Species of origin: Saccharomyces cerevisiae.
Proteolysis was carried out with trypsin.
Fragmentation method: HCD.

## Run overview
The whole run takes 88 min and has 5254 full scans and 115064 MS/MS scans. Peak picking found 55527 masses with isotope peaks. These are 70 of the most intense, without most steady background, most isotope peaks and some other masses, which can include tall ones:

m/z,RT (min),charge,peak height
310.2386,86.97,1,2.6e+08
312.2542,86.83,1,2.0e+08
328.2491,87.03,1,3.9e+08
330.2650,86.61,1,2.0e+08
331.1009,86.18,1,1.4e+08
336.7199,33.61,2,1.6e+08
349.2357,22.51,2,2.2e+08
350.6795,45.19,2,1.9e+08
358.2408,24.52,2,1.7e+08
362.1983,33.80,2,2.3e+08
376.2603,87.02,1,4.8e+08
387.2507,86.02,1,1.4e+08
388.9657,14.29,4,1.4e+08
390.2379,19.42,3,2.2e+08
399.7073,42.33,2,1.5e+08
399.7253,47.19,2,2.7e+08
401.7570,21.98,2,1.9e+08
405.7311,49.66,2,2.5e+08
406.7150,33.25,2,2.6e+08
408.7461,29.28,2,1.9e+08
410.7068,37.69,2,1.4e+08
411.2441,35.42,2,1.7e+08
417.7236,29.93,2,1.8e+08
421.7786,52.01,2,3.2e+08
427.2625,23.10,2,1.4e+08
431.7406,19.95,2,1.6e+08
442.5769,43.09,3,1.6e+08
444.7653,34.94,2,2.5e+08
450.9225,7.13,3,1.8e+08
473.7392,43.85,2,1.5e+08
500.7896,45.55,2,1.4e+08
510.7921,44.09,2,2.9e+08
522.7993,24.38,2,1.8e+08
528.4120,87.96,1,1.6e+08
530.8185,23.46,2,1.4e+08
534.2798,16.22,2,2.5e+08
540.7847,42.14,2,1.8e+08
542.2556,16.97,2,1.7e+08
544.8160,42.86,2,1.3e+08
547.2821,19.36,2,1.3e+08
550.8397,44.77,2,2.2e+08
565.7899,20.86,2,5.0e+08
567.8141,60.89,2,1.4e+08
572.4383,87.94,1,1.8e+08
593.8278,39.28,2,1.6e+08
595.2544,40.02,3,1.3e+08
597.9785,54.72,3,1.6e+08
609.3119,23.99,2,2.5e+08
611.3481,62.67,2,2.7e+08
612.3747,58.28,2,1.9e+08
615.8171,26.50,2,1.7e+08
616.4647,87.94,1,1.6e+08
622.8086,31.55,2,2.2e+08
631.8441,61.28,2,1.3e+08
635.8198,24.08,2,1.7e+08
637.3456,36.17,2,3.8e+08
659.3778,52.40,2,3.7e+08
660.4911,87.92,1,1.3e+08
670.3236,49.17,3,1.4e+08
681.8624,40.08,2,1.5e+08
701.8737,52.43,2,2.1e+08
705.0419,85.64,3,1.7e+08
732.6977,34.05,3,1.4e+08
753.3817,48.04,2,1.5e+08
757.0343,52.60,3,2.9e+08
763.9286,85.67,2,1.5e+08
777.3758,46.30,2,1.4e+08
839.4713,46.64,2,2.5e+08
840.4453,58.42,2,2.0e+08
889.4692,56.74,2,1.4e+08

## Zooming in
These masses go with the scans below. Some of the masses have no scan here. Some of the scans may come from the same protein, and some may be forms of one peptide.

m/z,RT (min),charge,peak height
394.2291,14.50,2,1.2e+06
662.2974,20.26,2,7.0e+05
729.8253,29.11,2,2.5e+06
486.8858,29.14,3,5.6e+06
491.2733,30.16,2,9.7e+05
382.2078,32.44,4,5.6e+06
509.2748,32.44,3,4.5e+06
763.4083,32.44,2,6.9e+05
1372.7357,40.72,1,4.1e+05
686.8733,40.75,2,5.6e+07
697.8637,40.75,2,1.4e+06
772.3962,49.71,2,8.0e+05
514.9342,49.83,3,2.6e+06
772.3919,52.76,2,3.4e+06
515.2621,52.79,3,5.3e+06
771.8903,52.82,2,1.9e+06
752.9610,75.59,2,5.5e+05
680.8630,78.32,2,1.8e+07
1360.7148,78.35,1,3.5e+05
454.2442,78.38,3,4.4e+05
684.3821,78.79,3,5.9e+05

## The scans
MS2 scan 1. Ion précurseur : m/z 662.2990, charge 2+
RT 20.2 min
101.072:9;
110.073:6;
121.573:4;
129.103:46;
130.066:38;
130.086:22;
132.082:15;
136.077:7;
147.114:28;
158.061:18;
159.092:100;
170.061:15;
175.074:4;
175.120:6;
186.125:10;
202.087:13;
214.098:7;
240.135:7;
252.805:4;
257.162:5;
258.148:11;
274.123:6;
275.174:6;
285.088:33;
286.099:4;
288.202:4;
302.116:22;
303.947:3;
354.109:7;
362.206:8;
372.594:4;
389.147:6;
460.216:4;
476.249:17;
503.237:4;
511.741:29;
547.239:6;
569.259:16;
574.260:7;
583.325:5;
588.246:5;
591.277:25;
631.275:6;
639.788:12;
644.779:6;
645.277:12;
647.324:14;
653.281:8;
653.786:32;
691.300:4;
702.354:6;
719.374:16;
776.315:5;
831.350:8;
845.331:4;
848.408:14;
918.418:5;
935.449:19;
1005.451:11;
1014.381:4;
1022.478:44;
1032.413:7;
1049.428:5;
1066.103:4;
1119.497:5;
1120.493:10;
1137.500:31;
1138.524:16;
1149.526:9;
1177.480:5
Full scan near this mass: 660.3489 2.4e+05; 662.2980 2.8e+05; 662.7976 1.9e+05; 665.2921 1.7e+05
Best hit: WDSSEKDNSQK
Assignment confidence: very strong, 99%
Protein: Succinate dehydrogenase [ubiquinone] cytochrome b small subunit, mitochondrial (SDH4, P37298)
Fragment ions: 159.092 imm(W); 129.103 y1-H2O; 1022.478 y9; 653.786 precursor-NH3²⁺; 1137.500 y10; 511.741 y9²⁺; 147.114 y1; 591.277 y5; 302.116 b2; 130.086 y1-NH3; 935.449 y8; 476.249 y4; 719.374 y6; 569.259 y10²⁺; 848.408 y7; 1005.451 y9-NH3; 258.148 y2-NH3; 1120.493 y10-NH3; 101.072 imm(Q); 362.206 y3; 274.123 a2; 275.174 y2; 389.147 b3; 702.354 y6-NH3; 918.418 y8-NH3; 1177.480 b10; 1049.428 b9; 1119.497 y10-H2O; 257.162 y2-H2O; 503.237 y9-NH3²⁺; 175.074 int. SS

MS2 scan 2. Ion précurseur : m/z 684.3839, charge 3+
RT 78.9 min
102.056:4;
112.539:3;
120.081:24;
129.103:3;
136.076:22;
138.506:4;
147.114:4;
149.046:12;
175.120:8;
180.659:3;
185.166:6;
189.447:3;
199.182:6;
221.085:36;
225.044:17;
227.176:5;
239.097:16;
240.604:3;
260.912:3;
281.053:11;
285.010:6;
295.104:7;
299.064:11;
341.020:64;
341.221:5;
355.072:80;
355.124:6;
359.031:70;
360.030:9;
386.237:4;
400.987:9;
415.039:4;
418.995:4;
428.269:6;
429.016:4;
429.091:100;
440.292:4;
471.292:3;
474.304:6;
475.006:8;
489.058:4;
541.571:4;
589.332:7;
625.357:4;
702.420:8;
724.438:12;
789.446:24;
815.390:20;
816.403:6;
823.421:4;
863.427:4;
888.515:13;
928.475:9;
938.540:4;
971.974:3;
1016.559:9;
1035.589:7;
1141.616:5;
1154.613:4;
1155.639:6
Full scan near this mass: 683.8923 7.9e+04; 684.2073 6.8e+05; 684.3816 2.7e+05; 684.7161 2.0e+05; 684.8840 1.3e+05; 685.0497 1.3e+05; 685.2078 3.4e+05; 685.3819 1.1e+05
Best hit: AGTKLPGVYEFVSLDSLVR
Assignment confidence: very strong, 99%
Protein: Large ribosomal subunit protein uL16m (MRPL16, P38064)
Fragment ions: 120.081 imm(F); 789.446 y7; 136.076 imm(Y); 888.515 y8; 724.438 b8; 1016.559 b10; 702.420 y6; 175.120 y1; 589.332 y5; 1035.589 y9; 474.304 y4; 625.357 b7; 102.056 imm(E); 471.292 b5

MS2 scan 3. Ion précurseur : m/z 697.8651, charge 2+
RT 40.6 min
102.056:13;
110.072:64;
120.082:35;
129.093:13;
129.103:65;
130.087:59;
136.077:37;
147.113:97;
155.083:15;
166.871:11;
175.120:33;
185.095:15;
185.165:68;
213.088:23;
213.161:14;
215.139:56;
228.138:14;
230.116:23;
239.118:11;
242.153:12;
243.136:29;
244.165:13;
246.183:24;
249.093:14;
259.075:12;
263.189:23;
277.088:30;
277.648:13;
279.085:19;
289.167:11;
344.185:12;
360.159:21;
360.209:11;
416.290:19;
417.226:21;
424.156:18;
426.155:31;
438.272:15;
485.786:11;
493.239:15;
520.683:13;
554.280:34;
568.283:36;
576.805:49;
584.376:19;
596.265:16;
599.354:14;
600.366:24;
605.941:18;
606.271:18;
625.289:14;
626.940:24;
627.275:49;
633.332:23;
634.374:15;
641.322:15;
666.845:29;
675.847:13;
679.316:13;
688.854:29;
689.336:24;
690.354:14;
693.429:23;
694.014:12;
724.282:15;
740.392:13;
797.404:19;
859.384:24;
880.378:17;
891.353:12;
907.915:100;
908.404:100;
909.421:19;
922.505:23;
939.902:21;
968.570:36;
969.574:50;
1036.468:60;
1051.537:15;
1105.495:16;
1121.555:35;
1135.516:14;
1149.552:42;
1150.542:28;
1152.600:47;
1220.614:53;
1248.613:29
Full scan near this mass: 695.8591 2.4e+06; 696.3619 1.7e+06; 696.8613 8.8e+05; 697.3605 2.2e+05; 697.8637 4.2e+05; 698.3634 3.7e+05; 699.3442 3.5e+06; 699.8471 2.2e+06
Best hit: LETENDGVVGLVK and a sodium ion in place of a proton (+21.982 Da), position not fixed by the fragments
Assignment confidence: strong, 90%
Protein: Succinate dehydrogenase [ubiquinone] cytochrome b small subunit, mitochondrial (SDH4, P37298)
Fragment ions: 147.113 y1; 129.103 y1-H2O; 1036.468 b10; 130.087 y1-NH3; 215.139 a2; 576.805 y11²⁺; 1152.600 y11; 1149.552 b11; 568.283 y11-NH3²⁺; 1121.555 a11; 243.136 b2; 1248.613 b12; 688.854 precursor-H2O²⁺; 246.183 y2; 922.505 y9; 416.290 y4; 880.378 b8; 1051.537 y10; 724.282 b6; 641.322 y12²⁺; 102.056 imm(E); 344.185 b3

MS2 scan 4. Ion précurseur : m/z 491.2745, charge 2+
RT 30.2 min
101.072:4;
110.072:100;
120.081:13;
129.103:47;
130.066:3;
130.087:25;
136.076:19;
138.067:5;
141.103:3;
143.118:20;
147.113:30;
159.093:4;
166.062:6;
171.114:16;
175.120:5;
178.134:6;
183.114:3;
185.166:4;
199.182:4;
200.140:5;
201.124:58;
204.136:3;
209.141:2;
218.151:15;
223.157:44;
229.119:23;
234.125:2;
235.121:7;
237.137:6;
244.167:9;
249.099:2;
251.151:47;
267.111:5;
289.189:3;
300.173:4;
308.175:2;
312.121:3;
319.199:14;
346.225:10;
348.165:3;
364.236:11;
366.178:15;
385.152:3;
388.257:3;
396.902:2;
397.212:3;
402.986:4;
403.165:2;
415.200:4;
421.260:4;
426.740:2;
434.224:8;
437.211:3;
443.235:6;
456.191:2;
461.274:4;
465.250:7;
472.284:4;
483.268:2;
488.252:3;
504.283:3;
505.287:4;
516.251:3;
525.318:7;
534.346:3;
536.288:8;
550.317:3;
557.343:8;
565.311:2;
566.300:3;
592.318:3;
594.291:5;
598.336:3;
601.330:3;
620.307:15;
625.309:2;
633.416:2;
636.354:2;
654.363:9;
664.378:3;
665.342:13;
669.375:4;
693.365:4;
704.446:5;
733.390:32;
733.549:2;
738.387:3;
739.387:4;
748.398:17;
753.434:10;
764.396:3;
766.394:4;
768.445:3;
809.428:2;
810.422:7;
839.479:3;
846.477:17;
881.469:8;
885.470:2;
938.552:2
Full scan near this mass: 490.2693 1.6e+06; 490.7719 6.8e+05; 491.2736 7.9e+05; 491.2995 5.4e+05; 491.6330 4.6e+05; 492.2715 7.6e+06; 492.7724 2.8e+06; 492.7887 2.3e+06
Best hit: SLIHPDTAK
Assignment confidence: weak, 55%
Competing matches: other [weak, 45%]
Protein: mRNA 3'-end-processing protein YTH1 (YTH1, Q06102), if the peptide is right
Fragment ions: 110.072 imm(H); 201.124 b2; 129.103 y1-H2O; 147.113 y1; 130.087 y1-NH3; 218.151 y2; 319.199 y3; 364.236 int. LIH; 434.224 y4; 200.140 y2-H2O; 764.396 b7; 183.114 b2-H2O

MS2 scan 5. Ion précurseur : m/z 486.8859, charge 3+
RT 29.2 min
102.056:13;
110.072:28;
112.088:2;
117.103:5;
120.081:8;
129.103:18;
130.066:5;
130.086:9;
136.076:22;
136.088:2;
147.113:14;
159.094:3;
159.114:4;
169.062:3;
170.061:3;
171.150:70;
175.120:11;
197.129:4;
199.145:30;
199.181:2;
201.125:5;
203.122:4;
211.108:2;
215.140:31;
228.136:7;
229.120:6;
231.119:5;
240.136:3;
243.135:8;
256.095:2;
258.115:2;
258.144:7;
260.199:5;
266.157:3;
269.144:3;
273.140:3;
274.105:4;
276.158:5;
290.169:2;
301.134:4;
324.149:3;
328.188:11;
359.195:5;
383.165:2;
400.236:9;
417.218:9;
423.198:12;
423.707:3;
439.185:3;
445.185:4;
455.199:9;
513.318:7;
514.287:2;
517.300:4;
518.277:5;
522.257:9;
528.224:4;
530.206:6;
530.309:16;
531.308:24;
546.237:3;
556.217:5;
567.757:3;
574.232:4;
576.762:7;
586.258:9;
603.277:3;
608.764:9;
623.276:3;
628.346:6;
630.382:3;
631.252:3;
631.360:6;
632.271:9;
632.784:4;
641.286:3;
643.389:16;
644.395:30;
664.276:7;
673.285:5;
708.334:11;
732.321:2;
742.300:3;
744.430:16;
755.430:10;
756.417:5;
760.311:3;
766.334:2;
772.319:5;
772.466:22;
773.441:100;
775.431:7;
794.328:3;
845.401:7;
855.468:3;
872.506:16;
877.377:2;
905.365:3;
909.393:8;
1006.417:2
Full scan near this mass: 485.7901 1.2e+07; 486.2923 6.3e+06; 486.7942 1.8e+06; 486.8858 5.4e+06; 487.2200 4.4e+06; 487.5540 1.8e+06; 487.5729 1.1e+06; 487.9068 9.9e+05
Best hit: LEGSYHWYM[Oxidation]EK
Assignment confidence: very strong, 99%
Protein: Succinate dehydrogenase [ubiquinone] cytochrome b small subunit, mitochondrial (SDH4, P37298)
Fragment ions: 215.140 a2; 110.072 imm(H); 136.076 imm(Y); 129.103 y1-H2O; 147.113 y1; 102.056 imm(E); 423.198 y3; 708.334 y5-CH4SO; 586.258 y4; 130.086 y1-NH3; 608.764 y9²⁺; 522.257 y4-CH4SO; 455.199 y6²⁺; 243.135 b2; 909.393 y6; 576.762 y9-CH4SO²⁺; 258.144 y2-H2O; 845.401 y6-CH4SO; 664.276 y10-H2O²⁺; 673.285 y10²⁺; 276.158 y2; 359.195 y3-CH4SO; 772.319 y5; 130.066 y2-NH3²⁺; 445.185 int. GSYH; 528.224 y7-NH3²⁺; 274.105 int. EGS; 641.286 y10-CH4SO²⁺; 159.094 imm(W); 256.095 int. EGS-H2O

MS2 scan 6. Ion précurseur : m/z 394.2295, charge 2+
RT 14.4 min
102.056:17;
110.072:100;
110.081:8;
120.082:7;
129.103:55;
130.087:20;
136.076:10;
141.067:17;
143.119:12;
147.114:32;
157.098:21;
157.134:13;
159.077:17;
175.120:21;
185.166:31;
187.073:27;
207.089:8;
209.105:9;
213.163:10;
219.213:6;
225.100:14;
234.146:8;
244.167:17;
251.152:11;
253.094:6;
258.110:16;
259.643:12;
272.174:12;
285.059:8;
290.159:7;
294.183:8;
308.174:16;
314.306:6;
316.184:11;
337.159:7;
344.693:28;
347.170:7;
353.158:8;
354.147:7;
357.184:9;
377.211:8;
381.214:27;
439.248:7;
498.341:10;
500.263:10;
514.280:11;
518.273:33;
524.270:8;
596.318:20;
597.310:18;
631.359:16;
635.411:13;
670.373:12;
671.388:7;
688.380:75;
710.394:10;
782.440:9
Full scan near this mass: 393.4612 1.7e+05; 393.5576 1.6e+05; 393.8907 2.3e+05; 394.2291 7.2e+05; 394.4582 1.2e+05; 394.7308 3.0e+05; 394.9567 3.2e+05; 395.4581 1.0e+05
Best hit: VGLHSFK
Assignment confidence: very strong, 99%
Protein: Large ribosomal subunit protein uL16m (MRPL16, P38064)
Fragment ions: 110.072 imm(H); 688.380 y6; 129.103 a2; 518.273 y4; 147.114 y1; 344.693 y6²⁺; 381.214 y3; 157.098 b2; 130.087 y1-NH3; 308.174 int. GLH; 631.359 y5; 225.100 int. HS; 259.643 y4²⁺; 670.373 y6-H2O; 316.184 y5²⁺; 251.152 int. LH; 500.263 y4-H2O; 294.183 y2; 207.089 int. HS-H2O; 120.082 imm(F)

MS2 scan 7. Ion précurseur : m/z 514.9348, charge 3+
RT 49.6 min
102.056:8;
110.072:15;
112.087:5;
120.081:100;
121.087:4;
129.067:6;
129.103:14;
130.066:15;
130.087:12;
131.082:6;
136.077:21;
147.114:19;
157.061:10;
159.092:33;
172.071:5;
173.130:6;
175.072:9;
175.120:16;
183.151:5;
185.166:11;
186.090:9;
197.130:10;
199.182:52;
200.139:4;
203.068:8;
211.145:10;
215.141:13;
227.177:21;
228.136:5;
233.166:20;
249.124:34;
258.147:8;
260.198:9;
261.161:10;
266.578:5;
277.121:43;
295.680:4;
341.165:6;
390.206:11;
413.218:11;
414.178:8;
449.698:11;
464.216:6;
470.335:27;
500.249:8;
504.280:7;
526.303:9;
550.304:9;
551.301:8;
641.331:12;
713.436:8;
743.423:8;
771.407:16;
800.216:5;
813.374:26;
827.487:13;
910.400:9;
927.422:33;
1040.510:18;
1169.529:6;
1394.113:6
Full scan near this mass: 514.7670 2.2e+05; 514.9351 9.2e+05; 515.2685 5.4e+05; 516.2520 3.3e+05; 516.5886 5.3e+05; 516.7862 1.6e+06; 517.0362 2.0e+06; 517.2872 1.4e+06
Best hit: ILFEINGDDLHEK
Assignment confidence: very strong, 99%
Protein: Large ribosomal subunit protein uL16m (MRPL16, P38064)
Fragment ions: 120.081 imm(F); 199.182 a2; 277.121 int. FE; 249.124 int. FE-CO; 927.422 y8; 813.374 y7; 227.177 b2; 233.166 int. LF-CO; 147.114 y1; 1040.510 y9; 110.072 imm(H); 129.103 y1-H2O; 641.331 y5; 130.087 y1-NH3; 390.206 int. LFE; 413.218 y3; 261.161 int. LF; 526.303 y4; 910.400 y8-NH3; 258.147 y2-H2O; 102.056 imm(E); 464.216 y8²⁺; 172.071 int. NG; 228.136 int. IN; 200.139 int. IN-CO

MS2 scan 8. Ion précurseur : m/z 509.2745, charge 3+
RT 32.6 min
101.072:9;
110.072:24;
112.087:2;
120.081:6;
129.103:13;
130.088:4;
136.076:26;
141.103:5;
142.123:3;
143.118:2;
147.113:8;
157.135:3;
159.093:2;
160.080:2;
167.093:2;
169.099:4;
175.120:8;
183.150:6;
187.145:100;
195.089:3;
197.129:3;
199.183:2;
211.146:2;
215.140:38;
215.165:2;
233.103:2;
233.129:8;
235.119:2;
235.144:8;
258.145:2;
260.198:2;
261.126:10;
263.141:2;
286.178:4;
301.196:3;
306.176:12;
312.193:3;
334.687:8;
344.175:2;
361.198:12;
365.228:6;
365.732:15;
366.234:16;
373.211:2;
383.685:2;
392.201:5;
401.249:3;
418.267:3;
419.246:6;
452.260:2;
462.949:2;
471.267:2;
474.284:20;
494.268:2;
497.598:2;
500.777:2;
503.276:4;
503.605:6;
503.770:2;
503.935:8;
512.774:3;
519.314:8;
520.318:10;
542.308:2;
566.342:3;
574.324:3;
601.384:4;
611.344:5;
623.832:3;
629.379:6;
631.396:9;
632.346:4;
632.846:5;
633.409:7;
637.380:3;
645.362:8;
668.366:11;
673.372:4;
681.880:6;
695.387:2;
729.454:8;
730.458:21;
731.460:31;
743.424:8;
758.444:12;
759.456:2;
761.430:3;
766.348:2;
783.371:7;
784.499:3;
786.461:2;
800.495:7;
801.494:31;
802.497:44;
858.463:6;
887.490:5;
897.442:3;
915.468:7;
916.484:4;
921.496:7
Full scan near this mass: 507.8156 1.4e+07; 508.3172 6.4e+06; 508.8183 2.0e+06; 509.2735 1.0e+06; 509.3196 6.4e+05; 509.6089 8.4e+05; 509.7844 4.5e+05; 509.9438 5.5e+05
Best hit: YVRPLNN[Deamidated]GHLWR
Assignment confidence: very strong, 99%
Protein: Large ribosomal subunit protein uL16m (MRPL16, P38064)
Fragment ions: 136.076 imm(Y); 110.072 imm(H); 474.284 y3; 306.176 y4²⁺; 361.198 y2; 668.366 y5; 235.144 a2; 175.120 y1; 334.687 y5²⁺; 743.424 b6; 503.935 precursor-NH3³⁺ iso1; 915.468 b8; 629.379 b5; 419.246 b3; 503.605 precursor-NH3³⁺; 681.880 y11²⁺; 392.201 y6²⁺; 611.344 y4; 632.846 y10²⁺ iso1; 673.372 y11-NH3²⁺; 503.276 precursor-H2O³⁺; 601.384 a5; 632.346 y10²⁺; 897.442 y7; 623.832 y10-NH3²⁺; 383.685 y6-NH3²⁺; 263.141 b2; 159.093 imm(W); 112.087 imm(R-NH3); 344.175 y2-NH3

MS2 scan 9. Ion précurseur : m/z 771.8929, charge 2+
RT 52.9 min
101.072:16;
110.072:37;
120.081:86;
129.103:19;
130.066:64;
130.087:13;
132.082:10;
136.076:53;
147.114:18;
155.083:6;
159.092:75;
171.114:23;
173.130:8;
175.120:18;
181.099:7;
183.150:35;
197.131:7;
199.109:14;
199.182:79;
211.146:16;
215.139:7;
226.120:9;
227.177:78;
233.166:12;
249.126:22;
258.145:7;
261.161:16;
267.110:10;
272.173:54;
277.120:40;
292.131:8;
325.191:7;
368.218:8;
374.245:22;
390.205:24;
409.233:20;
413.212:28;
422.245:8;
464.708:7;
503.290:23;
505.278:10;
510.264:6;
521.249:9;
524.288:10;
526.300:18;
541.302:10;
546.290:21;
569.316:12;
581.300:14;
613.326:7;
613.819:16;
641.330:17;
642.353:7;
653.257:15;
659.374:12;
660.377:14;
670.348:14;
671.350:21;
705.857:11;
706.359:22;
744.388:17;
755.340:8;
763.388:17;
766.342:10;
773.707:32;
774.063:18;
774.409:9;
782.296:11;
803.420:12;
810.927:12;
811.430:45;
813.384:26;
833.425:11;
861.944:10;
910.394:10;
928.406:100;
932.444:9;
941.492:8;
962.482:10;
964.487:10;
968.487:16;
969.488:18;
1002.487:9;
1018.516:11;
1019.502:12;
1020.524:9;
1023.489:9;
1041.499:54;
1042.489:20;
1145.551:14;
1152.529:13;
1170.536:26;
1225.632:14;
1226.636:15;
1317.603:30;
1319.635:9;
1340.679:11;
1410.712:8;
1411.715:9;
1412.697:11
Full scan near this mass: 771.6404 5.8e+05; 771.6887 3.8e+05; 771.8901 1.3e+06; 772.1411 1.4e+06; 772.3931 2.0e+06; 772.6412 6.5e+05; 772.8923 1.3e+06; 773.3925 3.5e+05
Same neutral mass as scan 7, in a different charge state, but 3 min later. Shared peaks include that scan's b2, y1, y3, y4, y5 and y7.
Best hit: ILFEINGDDLHEK
Assignment confidence: strong, 90%
Protein: Large ribosomal subunit protein uL16m (MRPL16, P38064)
Fragment ions: 120.081 imm(F); 199.182 a2; 227.177 b2; 110.072 imm(H); 413.212 y3; 813.384 y7; 390.205 int. LFE; 503.290 b4; 374.245 b3; 706.359 y12-H2O²⁺; 129.103 y1-H2O; 147.114 y1; 526.300 y4; 763.388 precursor-NH3²⁺; 641.330 y5; 130.087 y1-NH3; 1152.529 y10-NH3; 1412.697 y12-NH3; 910.394 y8-NH3; 1023.489 y9-NH3; 258.145 y2-H2O

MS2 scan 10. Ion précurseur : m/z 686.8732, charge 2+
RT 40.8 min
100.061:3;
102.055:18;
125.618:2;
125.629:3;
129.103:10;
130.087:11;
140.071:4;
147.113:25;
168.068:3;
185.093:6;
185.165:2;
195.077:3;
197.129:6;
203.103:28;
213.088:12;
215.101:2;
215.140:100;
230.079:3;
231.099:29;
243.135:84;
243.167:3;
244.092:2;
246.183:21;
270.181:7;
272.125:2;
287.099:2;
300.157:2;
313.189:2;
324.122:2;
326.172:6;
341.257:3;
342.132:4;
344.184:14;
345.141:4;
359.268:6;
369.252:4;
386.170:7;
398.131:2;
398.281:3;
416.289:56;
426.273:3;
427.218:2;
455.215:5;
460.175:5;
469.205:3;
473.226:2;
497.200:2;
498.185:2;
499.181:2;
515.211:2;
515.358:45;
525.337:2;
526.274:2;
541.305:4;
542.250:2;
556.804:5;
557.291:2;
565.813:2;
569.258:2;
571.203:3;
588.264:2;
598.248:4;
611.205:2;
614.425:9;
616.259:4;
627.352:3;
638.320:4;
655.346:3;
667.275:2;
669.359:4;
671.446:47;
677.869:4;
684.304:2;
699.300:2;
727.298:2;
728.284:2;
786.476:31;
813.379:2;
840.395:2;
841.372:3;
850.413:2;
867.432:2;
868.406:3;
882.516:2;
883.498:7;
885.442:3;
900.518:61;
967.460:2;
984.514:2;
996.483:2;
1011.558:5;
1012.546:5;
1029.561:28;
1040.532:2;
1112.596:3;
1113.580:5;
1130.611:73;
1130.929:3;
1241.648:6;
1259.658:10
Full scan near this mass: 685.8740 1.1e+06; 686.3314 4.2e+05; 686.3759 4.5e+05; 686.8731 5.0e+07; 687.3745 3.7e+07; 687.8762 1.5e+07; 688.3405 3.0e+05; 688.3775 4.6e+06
Compared with scan 3, this peptide measures about 21.98 Da lighter. Shared peaks include scan 3's b2, b3, y1, y2 and y4. Shifted by that mass, divided by the ion's charge: scan 3's y9 to 900.518, y10 to 1029.561, y11 to 1130.611, y11²⁺ to 565.813.
Best hit: LETENDGVVGLVK
Assignment confidence: very strong, 99%
Protein: Succinate dehydrogenase [ubiquinone] cytochrome b small subunit, mitochondrial (SDH4, P37298)
Fragment ions: 215.140 a2; 243.135 b2; 1130.611 y11; 900.518 y9; 416.289 y4; 671.446 y7; 515.358 y5; 786.476 y8; 231.099 int. ET; 1029.561 y10; 203.103 int. ET-CO; 147.113 y1; 246.183 y2; 102.055 imm(E); 344.184 b3; 213.088 int. ET-H2O; 130.087 y1-NH3; 129.103 y1-H2O; 1259.658 y12; 614.425 y6; 270.181 int. VGL; 883.498 y9-NH3; 386.170 int. NDGV; 326.172 b3-H2O; 1241.648 y12-H2O; 359.268 y3; 1011.558 y10-H2O; 1012.546 y10-NH3; 455.215 b4-H2O; 556.804 y11-H2O²⁺; 1113.580 y11-NH3; 677.869 precursor-H2O²⁺; 369.252 int. VVGL; 345.141 int. TEN; 1112.596 y11-H2O; 230.079 int. ND; 341.257 y3-H2O; 398.281 y4-H2O; 565.813 y11²⁺; 882.516 y9-H2O; 569.258 b5-H2O; 244.092 int. EN; 313.189 int. GVVG; 272.125 int. DGV; 473.226 b4; 287.099 int. NDG; 557.291 y11-NH3²⁺

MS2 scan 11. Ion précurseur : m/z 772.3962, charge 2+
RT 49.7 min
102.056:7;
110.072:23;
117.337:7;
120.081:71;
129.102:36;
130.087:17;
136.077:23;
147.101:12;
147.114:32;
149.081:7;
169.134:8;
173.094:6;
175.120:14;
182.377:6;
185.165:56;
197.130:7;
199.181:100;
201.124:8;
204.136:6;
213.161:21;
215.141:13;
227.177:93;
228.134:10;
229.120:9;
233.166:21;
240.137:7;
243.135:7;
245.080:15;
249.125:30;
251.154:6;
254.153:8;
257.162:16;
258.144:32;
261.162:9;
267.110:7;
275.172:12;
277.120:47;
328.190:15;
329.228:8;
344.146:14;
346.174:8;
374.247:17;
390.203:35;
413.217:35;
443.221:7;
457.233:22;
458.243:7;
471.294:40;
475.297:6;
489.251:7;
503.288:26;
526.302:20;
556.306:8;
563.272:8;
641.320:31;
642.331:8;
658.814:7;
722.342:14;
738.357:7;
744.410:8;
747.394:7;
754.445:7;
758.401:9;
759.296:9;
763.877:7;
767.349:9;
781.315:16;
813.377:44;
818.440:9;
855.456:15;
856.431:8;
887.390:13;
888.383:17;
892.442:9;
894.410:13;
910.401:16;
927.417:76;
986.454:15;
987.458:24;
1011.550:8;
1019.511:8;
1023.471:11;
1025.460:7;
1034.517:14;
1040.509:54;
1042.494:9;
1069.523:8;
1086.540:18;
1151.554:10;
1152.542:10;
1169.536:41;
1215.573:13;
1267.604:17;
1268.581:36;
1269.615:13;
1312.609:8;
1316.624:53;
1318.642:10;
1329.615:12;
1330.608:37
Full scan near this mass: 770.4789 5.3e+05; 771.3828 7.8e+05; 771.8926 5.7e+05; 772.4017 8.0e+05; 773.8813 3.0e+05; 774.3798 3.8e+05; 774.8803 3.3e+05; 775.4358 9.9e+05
Best hit: ILFEINGDDLHEK isolated at M+1
Assignment confidence: very strong, 99%
Protein: Large ribosomal subunit protein uL16m (MRPL16, P38064)
Fragment ions: 199.181 a2; 227.177 b2; 927.417 y8; 120.081 imm(F); 1040.509 y9; 1316.624 y11; 277.120 int. FE; 813.377 y7; 1169.536 y10; 129.102 y1-H2O; 390.203 int. LFE; 413.217 y3; 147.114 y1; 258.144 y2-H2O; 641.320 y5; 249.125 int. FE-CO; 503.288 b4; 110.072 imm(H); 233.166 int. LF-CO; 526.302 y4; 130.087 y1-NH3; 374.247 b3; 910.401 y8-NH3; 344.146 int. DDL; 215.141 int. EI-CO; 1023.471 y9-NH3; 1152.542 y10-NH3; 1151.554 y10-H2O; 228.134 int. IN; 229.120 int. DL; 261.162 int. LF; 201.124 int. DL-CO; 102.056 imm(E); 658.814 y11²⁺; 738.357 y6-H2O; 243.135 int. EI; 267.110 int. HE; 475.297 a4

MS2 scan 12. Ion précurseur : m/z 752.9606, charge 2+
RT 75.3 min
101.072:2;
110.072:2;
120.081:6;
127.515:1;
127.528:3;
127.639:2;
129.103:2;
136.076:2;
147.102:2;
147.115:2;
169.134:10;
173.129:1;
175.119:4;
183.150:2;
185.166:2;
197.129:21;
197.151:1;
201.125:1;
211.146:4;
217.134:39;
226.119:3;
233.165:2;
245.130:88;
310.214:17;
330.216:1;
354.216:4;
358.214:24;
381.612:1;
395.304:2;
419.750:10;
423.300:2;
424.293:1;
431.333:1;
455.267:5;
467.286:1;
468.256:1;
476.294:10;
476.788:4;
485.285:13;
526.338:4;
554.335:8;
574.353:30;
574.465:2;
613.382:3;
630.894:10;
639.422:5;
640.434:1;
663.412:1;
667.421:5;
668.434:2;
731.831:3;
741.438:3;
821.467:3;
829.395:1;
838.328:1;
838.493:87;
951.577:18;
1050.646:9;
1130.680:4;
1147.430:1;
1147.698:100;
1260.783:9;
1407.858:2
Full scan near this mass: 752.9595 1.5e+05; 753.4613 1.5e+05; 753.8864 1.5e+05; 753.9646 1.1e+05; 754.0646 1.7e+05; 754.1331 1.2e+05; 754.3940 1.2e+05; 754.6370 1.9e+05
Best hit: PFLPVLPQKPGGVR
Assignment confidence: very strong, 99%
Protein: Succinate dehydrogenase [ubiquinone] cytochrome b small subunit, mitochondrial (SDH4, P37298)
Fragment ions: 1147.698 y11; 245.130 b2; 838.493 y8; 217.134 a2; 574.353 y11²⁺; 358.214 b3; 197.129 int. PV; 951.577 y9; 310.214 int. LPV; 485.285 y5; 169.134 int. PV-CO; 419.750 y8²⁺; 630.894 y12²⁺; 476.294 y9²⁺; 1260.783 y12; 1050.646 y10; 554.335 b5; 120.081 imm(F); 639.422 a6; 667.421 b6; 455.267 b4; 175.119 y1; 354.216 int. PQK; 1130.680 y11-NH3; 526.338 a5; 211.146 int. LP; 741.438 y7; 821.467 y8-NH3; 226.119 int. PQ; 613.382 y6; 183.150 int. LP-CO; 101.072 imm(Q); 423.300 int. LPVL; 1407.858 y13; 330.216 a3; 468.256 y5-NH3

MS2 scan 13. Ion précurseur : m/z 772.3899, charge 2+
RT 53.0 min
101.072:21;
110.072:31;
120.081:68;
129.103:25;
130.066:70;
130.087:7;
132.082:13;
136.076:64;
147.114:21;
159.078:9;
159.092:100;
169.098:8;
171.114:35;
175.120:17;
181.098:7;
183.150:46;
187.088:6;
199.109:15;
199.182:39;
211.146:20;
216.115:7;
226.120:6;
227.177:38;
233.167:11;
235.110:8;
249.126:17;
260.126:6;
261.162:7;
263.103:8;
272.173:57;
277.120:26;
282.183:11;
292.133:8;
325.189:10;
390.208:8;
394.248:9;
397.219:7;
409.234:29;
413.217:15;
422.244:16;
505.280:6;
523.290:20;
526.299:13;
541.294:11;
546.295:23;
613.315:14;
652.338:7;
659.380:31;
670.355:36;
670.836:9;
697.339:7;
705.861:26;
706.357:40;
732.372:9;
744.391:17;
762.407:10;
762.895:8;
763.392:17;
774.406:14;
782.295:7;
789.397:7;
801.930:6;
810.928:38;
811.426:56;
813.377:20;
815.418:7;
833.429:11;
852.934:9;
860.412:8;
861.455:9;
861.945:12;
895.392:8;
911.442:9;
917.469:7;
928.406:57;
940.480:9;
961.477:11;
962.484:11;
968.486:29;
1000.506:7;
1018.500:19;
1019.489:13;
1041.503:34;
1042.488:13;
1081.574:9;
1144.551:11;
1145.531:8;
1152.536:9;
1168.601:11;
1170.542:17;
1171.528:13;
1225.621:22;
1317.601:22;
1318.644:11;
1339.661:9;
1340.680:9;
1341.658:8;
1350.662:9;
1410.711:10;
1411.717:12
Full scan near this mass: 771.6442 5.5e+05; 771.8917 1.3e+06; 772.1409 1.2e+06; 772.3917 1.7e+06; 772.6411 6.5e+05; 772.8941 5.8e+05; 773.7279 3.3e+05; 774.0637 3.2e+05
Compared with scan 7, the neutral mass is about 0.98 Da heavier. Recurring here: scan 7's b2, y1, y3, y4 and y7. Shifted by that mass: that scan's y8 to 928.406, y9 to 1041.503.
Best hit: ILFEIN[Deamidated]GDDLHEK
Assignment confidence: very strong, 99%
Protein: Large ribosomal subunit protein uL16m (MRPL16, P38064)
Fragment ions: 120.081 imm(F); 928.406 y8; 199.182 a2; 227.177 b2; 1041.503 y9; 110.072 imm(H); 129.103 y1-H2O; 1317.601 y11; 147.114 y1; 813.377 y7; 763.392 precursor-H2O²⁺; 1170.542 y10; 413.217 y3; 526.299 y4; 1152.536 y10-H2O; 390.208 int. LFE; 130.087 y1-NH3

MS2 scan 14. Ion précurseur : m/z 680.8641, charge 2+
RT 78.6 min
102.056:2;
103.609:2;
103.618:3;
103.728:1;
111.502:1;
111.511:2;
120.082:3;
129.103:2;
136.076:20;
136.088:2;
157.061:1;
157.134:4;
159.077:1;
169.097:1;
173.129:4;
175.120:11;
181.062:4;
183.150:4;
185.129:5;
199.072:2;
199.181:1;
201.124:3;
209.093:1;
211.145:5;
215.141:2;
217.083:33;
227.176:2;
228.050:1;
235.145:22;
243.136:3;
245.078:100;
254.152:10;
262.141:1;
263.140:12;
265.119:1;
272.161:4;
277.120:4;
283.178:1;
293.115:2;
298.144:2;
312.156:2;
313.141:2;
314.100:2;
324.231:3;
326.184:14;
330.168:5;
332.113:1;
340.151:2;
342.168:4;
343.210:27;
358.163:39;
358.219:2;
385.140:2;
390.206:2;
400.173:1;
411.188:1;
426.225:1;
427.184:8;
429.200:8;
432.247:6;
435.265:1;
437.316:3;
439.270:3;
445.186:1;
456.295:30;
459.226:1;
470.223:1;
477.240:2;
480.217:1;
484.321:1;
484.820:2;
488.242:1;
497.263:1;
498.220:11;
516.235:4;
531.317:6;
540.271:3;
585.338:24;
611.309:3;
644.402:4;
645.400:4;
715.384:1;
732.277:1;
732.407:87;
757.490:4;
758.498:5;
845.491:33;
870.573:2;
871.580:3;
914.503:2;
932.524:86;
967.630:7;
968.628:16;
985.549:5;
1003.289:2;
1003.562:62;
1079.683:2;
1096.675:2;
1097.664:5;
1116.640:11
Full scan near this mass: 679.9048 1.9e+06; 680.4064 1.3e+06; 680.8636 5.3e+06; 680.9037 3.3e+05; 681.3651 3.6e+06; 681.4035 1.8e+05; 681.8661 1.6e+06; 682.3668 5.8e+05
Best hit: DELASIFELPAR
Assignment confidence: very strong, 99%
Protein: Alpha-ketoglutarate dehydrogenase subunit 4, mitochondrial (YMR31, P19955)
Fragment ions: 245.078 b2; 732.407 y6; 932.524 y8; 1003.562 y9; 358.163 b3; 217.083 a2; 845.491 y7; 456.295 y4; 343.210 y3; 585.338 y5; 326.184 y3-NH3; 498.220 b5-H2O; 1116.640 y10; 175.120 y1; 254.152 int. LAS-H2O; 429.200 b4; 330.168 a3; 211.145 int. LP; 985.549 y9-H2O; 185.129 int. LA; 173.129 int. SI-CO; 157.134 int. LA-CO; 272.161 int. LAS; 516.235 b5; 277.120 int. FE; 183.150 int. LP-CO; 120.082 imm(F); 201.124 int. SI; 439.270 y4-NH3; 611.309 b6-H2O; 243.136 int. EL; 390.206 int. IFE; 340.151 b3-H2O; 102.056 imm(E); 477.240 int. SIFE; 215.141 int. EL-CO; 715.384 y6-NH3; 169.097 int. PA; 411.188 b4-H2O; 159.077 int. AS

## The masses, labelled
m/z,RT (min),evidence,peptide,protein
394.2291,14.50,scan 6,VGLHSFK,MRPL16
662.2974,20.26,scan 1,WDSSEKDNSQK,SDH4
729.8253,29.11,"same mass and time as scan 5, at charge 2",LEGSYHWYM[Oxidation]EK,SDH4
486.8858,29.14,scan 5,LEGSYHWYM[Oxidation]EK,SDH4
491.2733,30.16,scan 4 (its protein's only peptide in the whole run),SLIHPDTAK (uncertain),"YTH1, if the peptide is right (rests on one peptide)"
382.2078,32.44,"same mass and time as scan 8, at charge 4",YVRPLNN[Deamidated]GHLWR,MRPL16
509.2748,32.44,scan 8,YVRPLNN[Deamidated]GHLWR,MRPL16
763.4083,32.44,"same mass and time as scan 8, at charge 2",YVRPLNN[Deamidated]GHLWR,MRPL16
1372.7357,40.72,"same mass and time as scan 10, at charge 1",LETENDGVVGLVK,SDH4
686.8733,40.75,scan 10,LETENDGVVGLVK,SDH4
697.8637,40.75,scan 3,"LETENDGVVGLVK and a sodium ion in place of a proton (+21.982 Da), position not fixed by the fragments",SDH4
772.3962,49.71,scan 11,ILFEINGDDLHEK isolated at M+1,MRPL16
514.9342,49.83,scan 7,ILFEINGDDLHEK,MRPL16
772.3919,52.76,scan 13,ILFEIN[Deamidated]GDDLHEK,MRPL16
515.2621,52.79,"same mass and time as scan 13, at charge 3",ILFEIN[Deamidated]GDDLHEK,MRPL16
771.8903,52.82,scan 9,ILFEINGDDLHEK,MRPL16
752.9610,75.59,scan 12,PFLPVLPQKPGGVR,SDH4
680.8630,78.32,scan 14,DELASIFELPAR,YMR31
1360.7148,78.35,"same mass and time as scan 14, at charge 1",DELASIFELPAR,YMR31
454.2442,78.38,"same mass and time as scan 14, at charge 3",DELASIFELPAR,YMR31
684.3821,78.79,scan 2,AGTKLPGVYEFVSLDSLVR,MRPL16

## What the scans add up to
- Scans 1, 3, 5, 10 and 12: 4 peptides of Succinate dehydrogenase [ubiquinone] cytochrome b small subunit, mitochondrial (SDH4, P37298). These scans cover residues 35-48, 63-73, 151-163 and 166-176 of its 181 residues.
- Scans 2, 6, 7, 8, 9, 11 and 13: 4 peptides of Large ribosomal subunit protein uL16m (MRPL16, P38064). These scans cover residues 100-111, 147-159 and 168-193 of its 232 residues.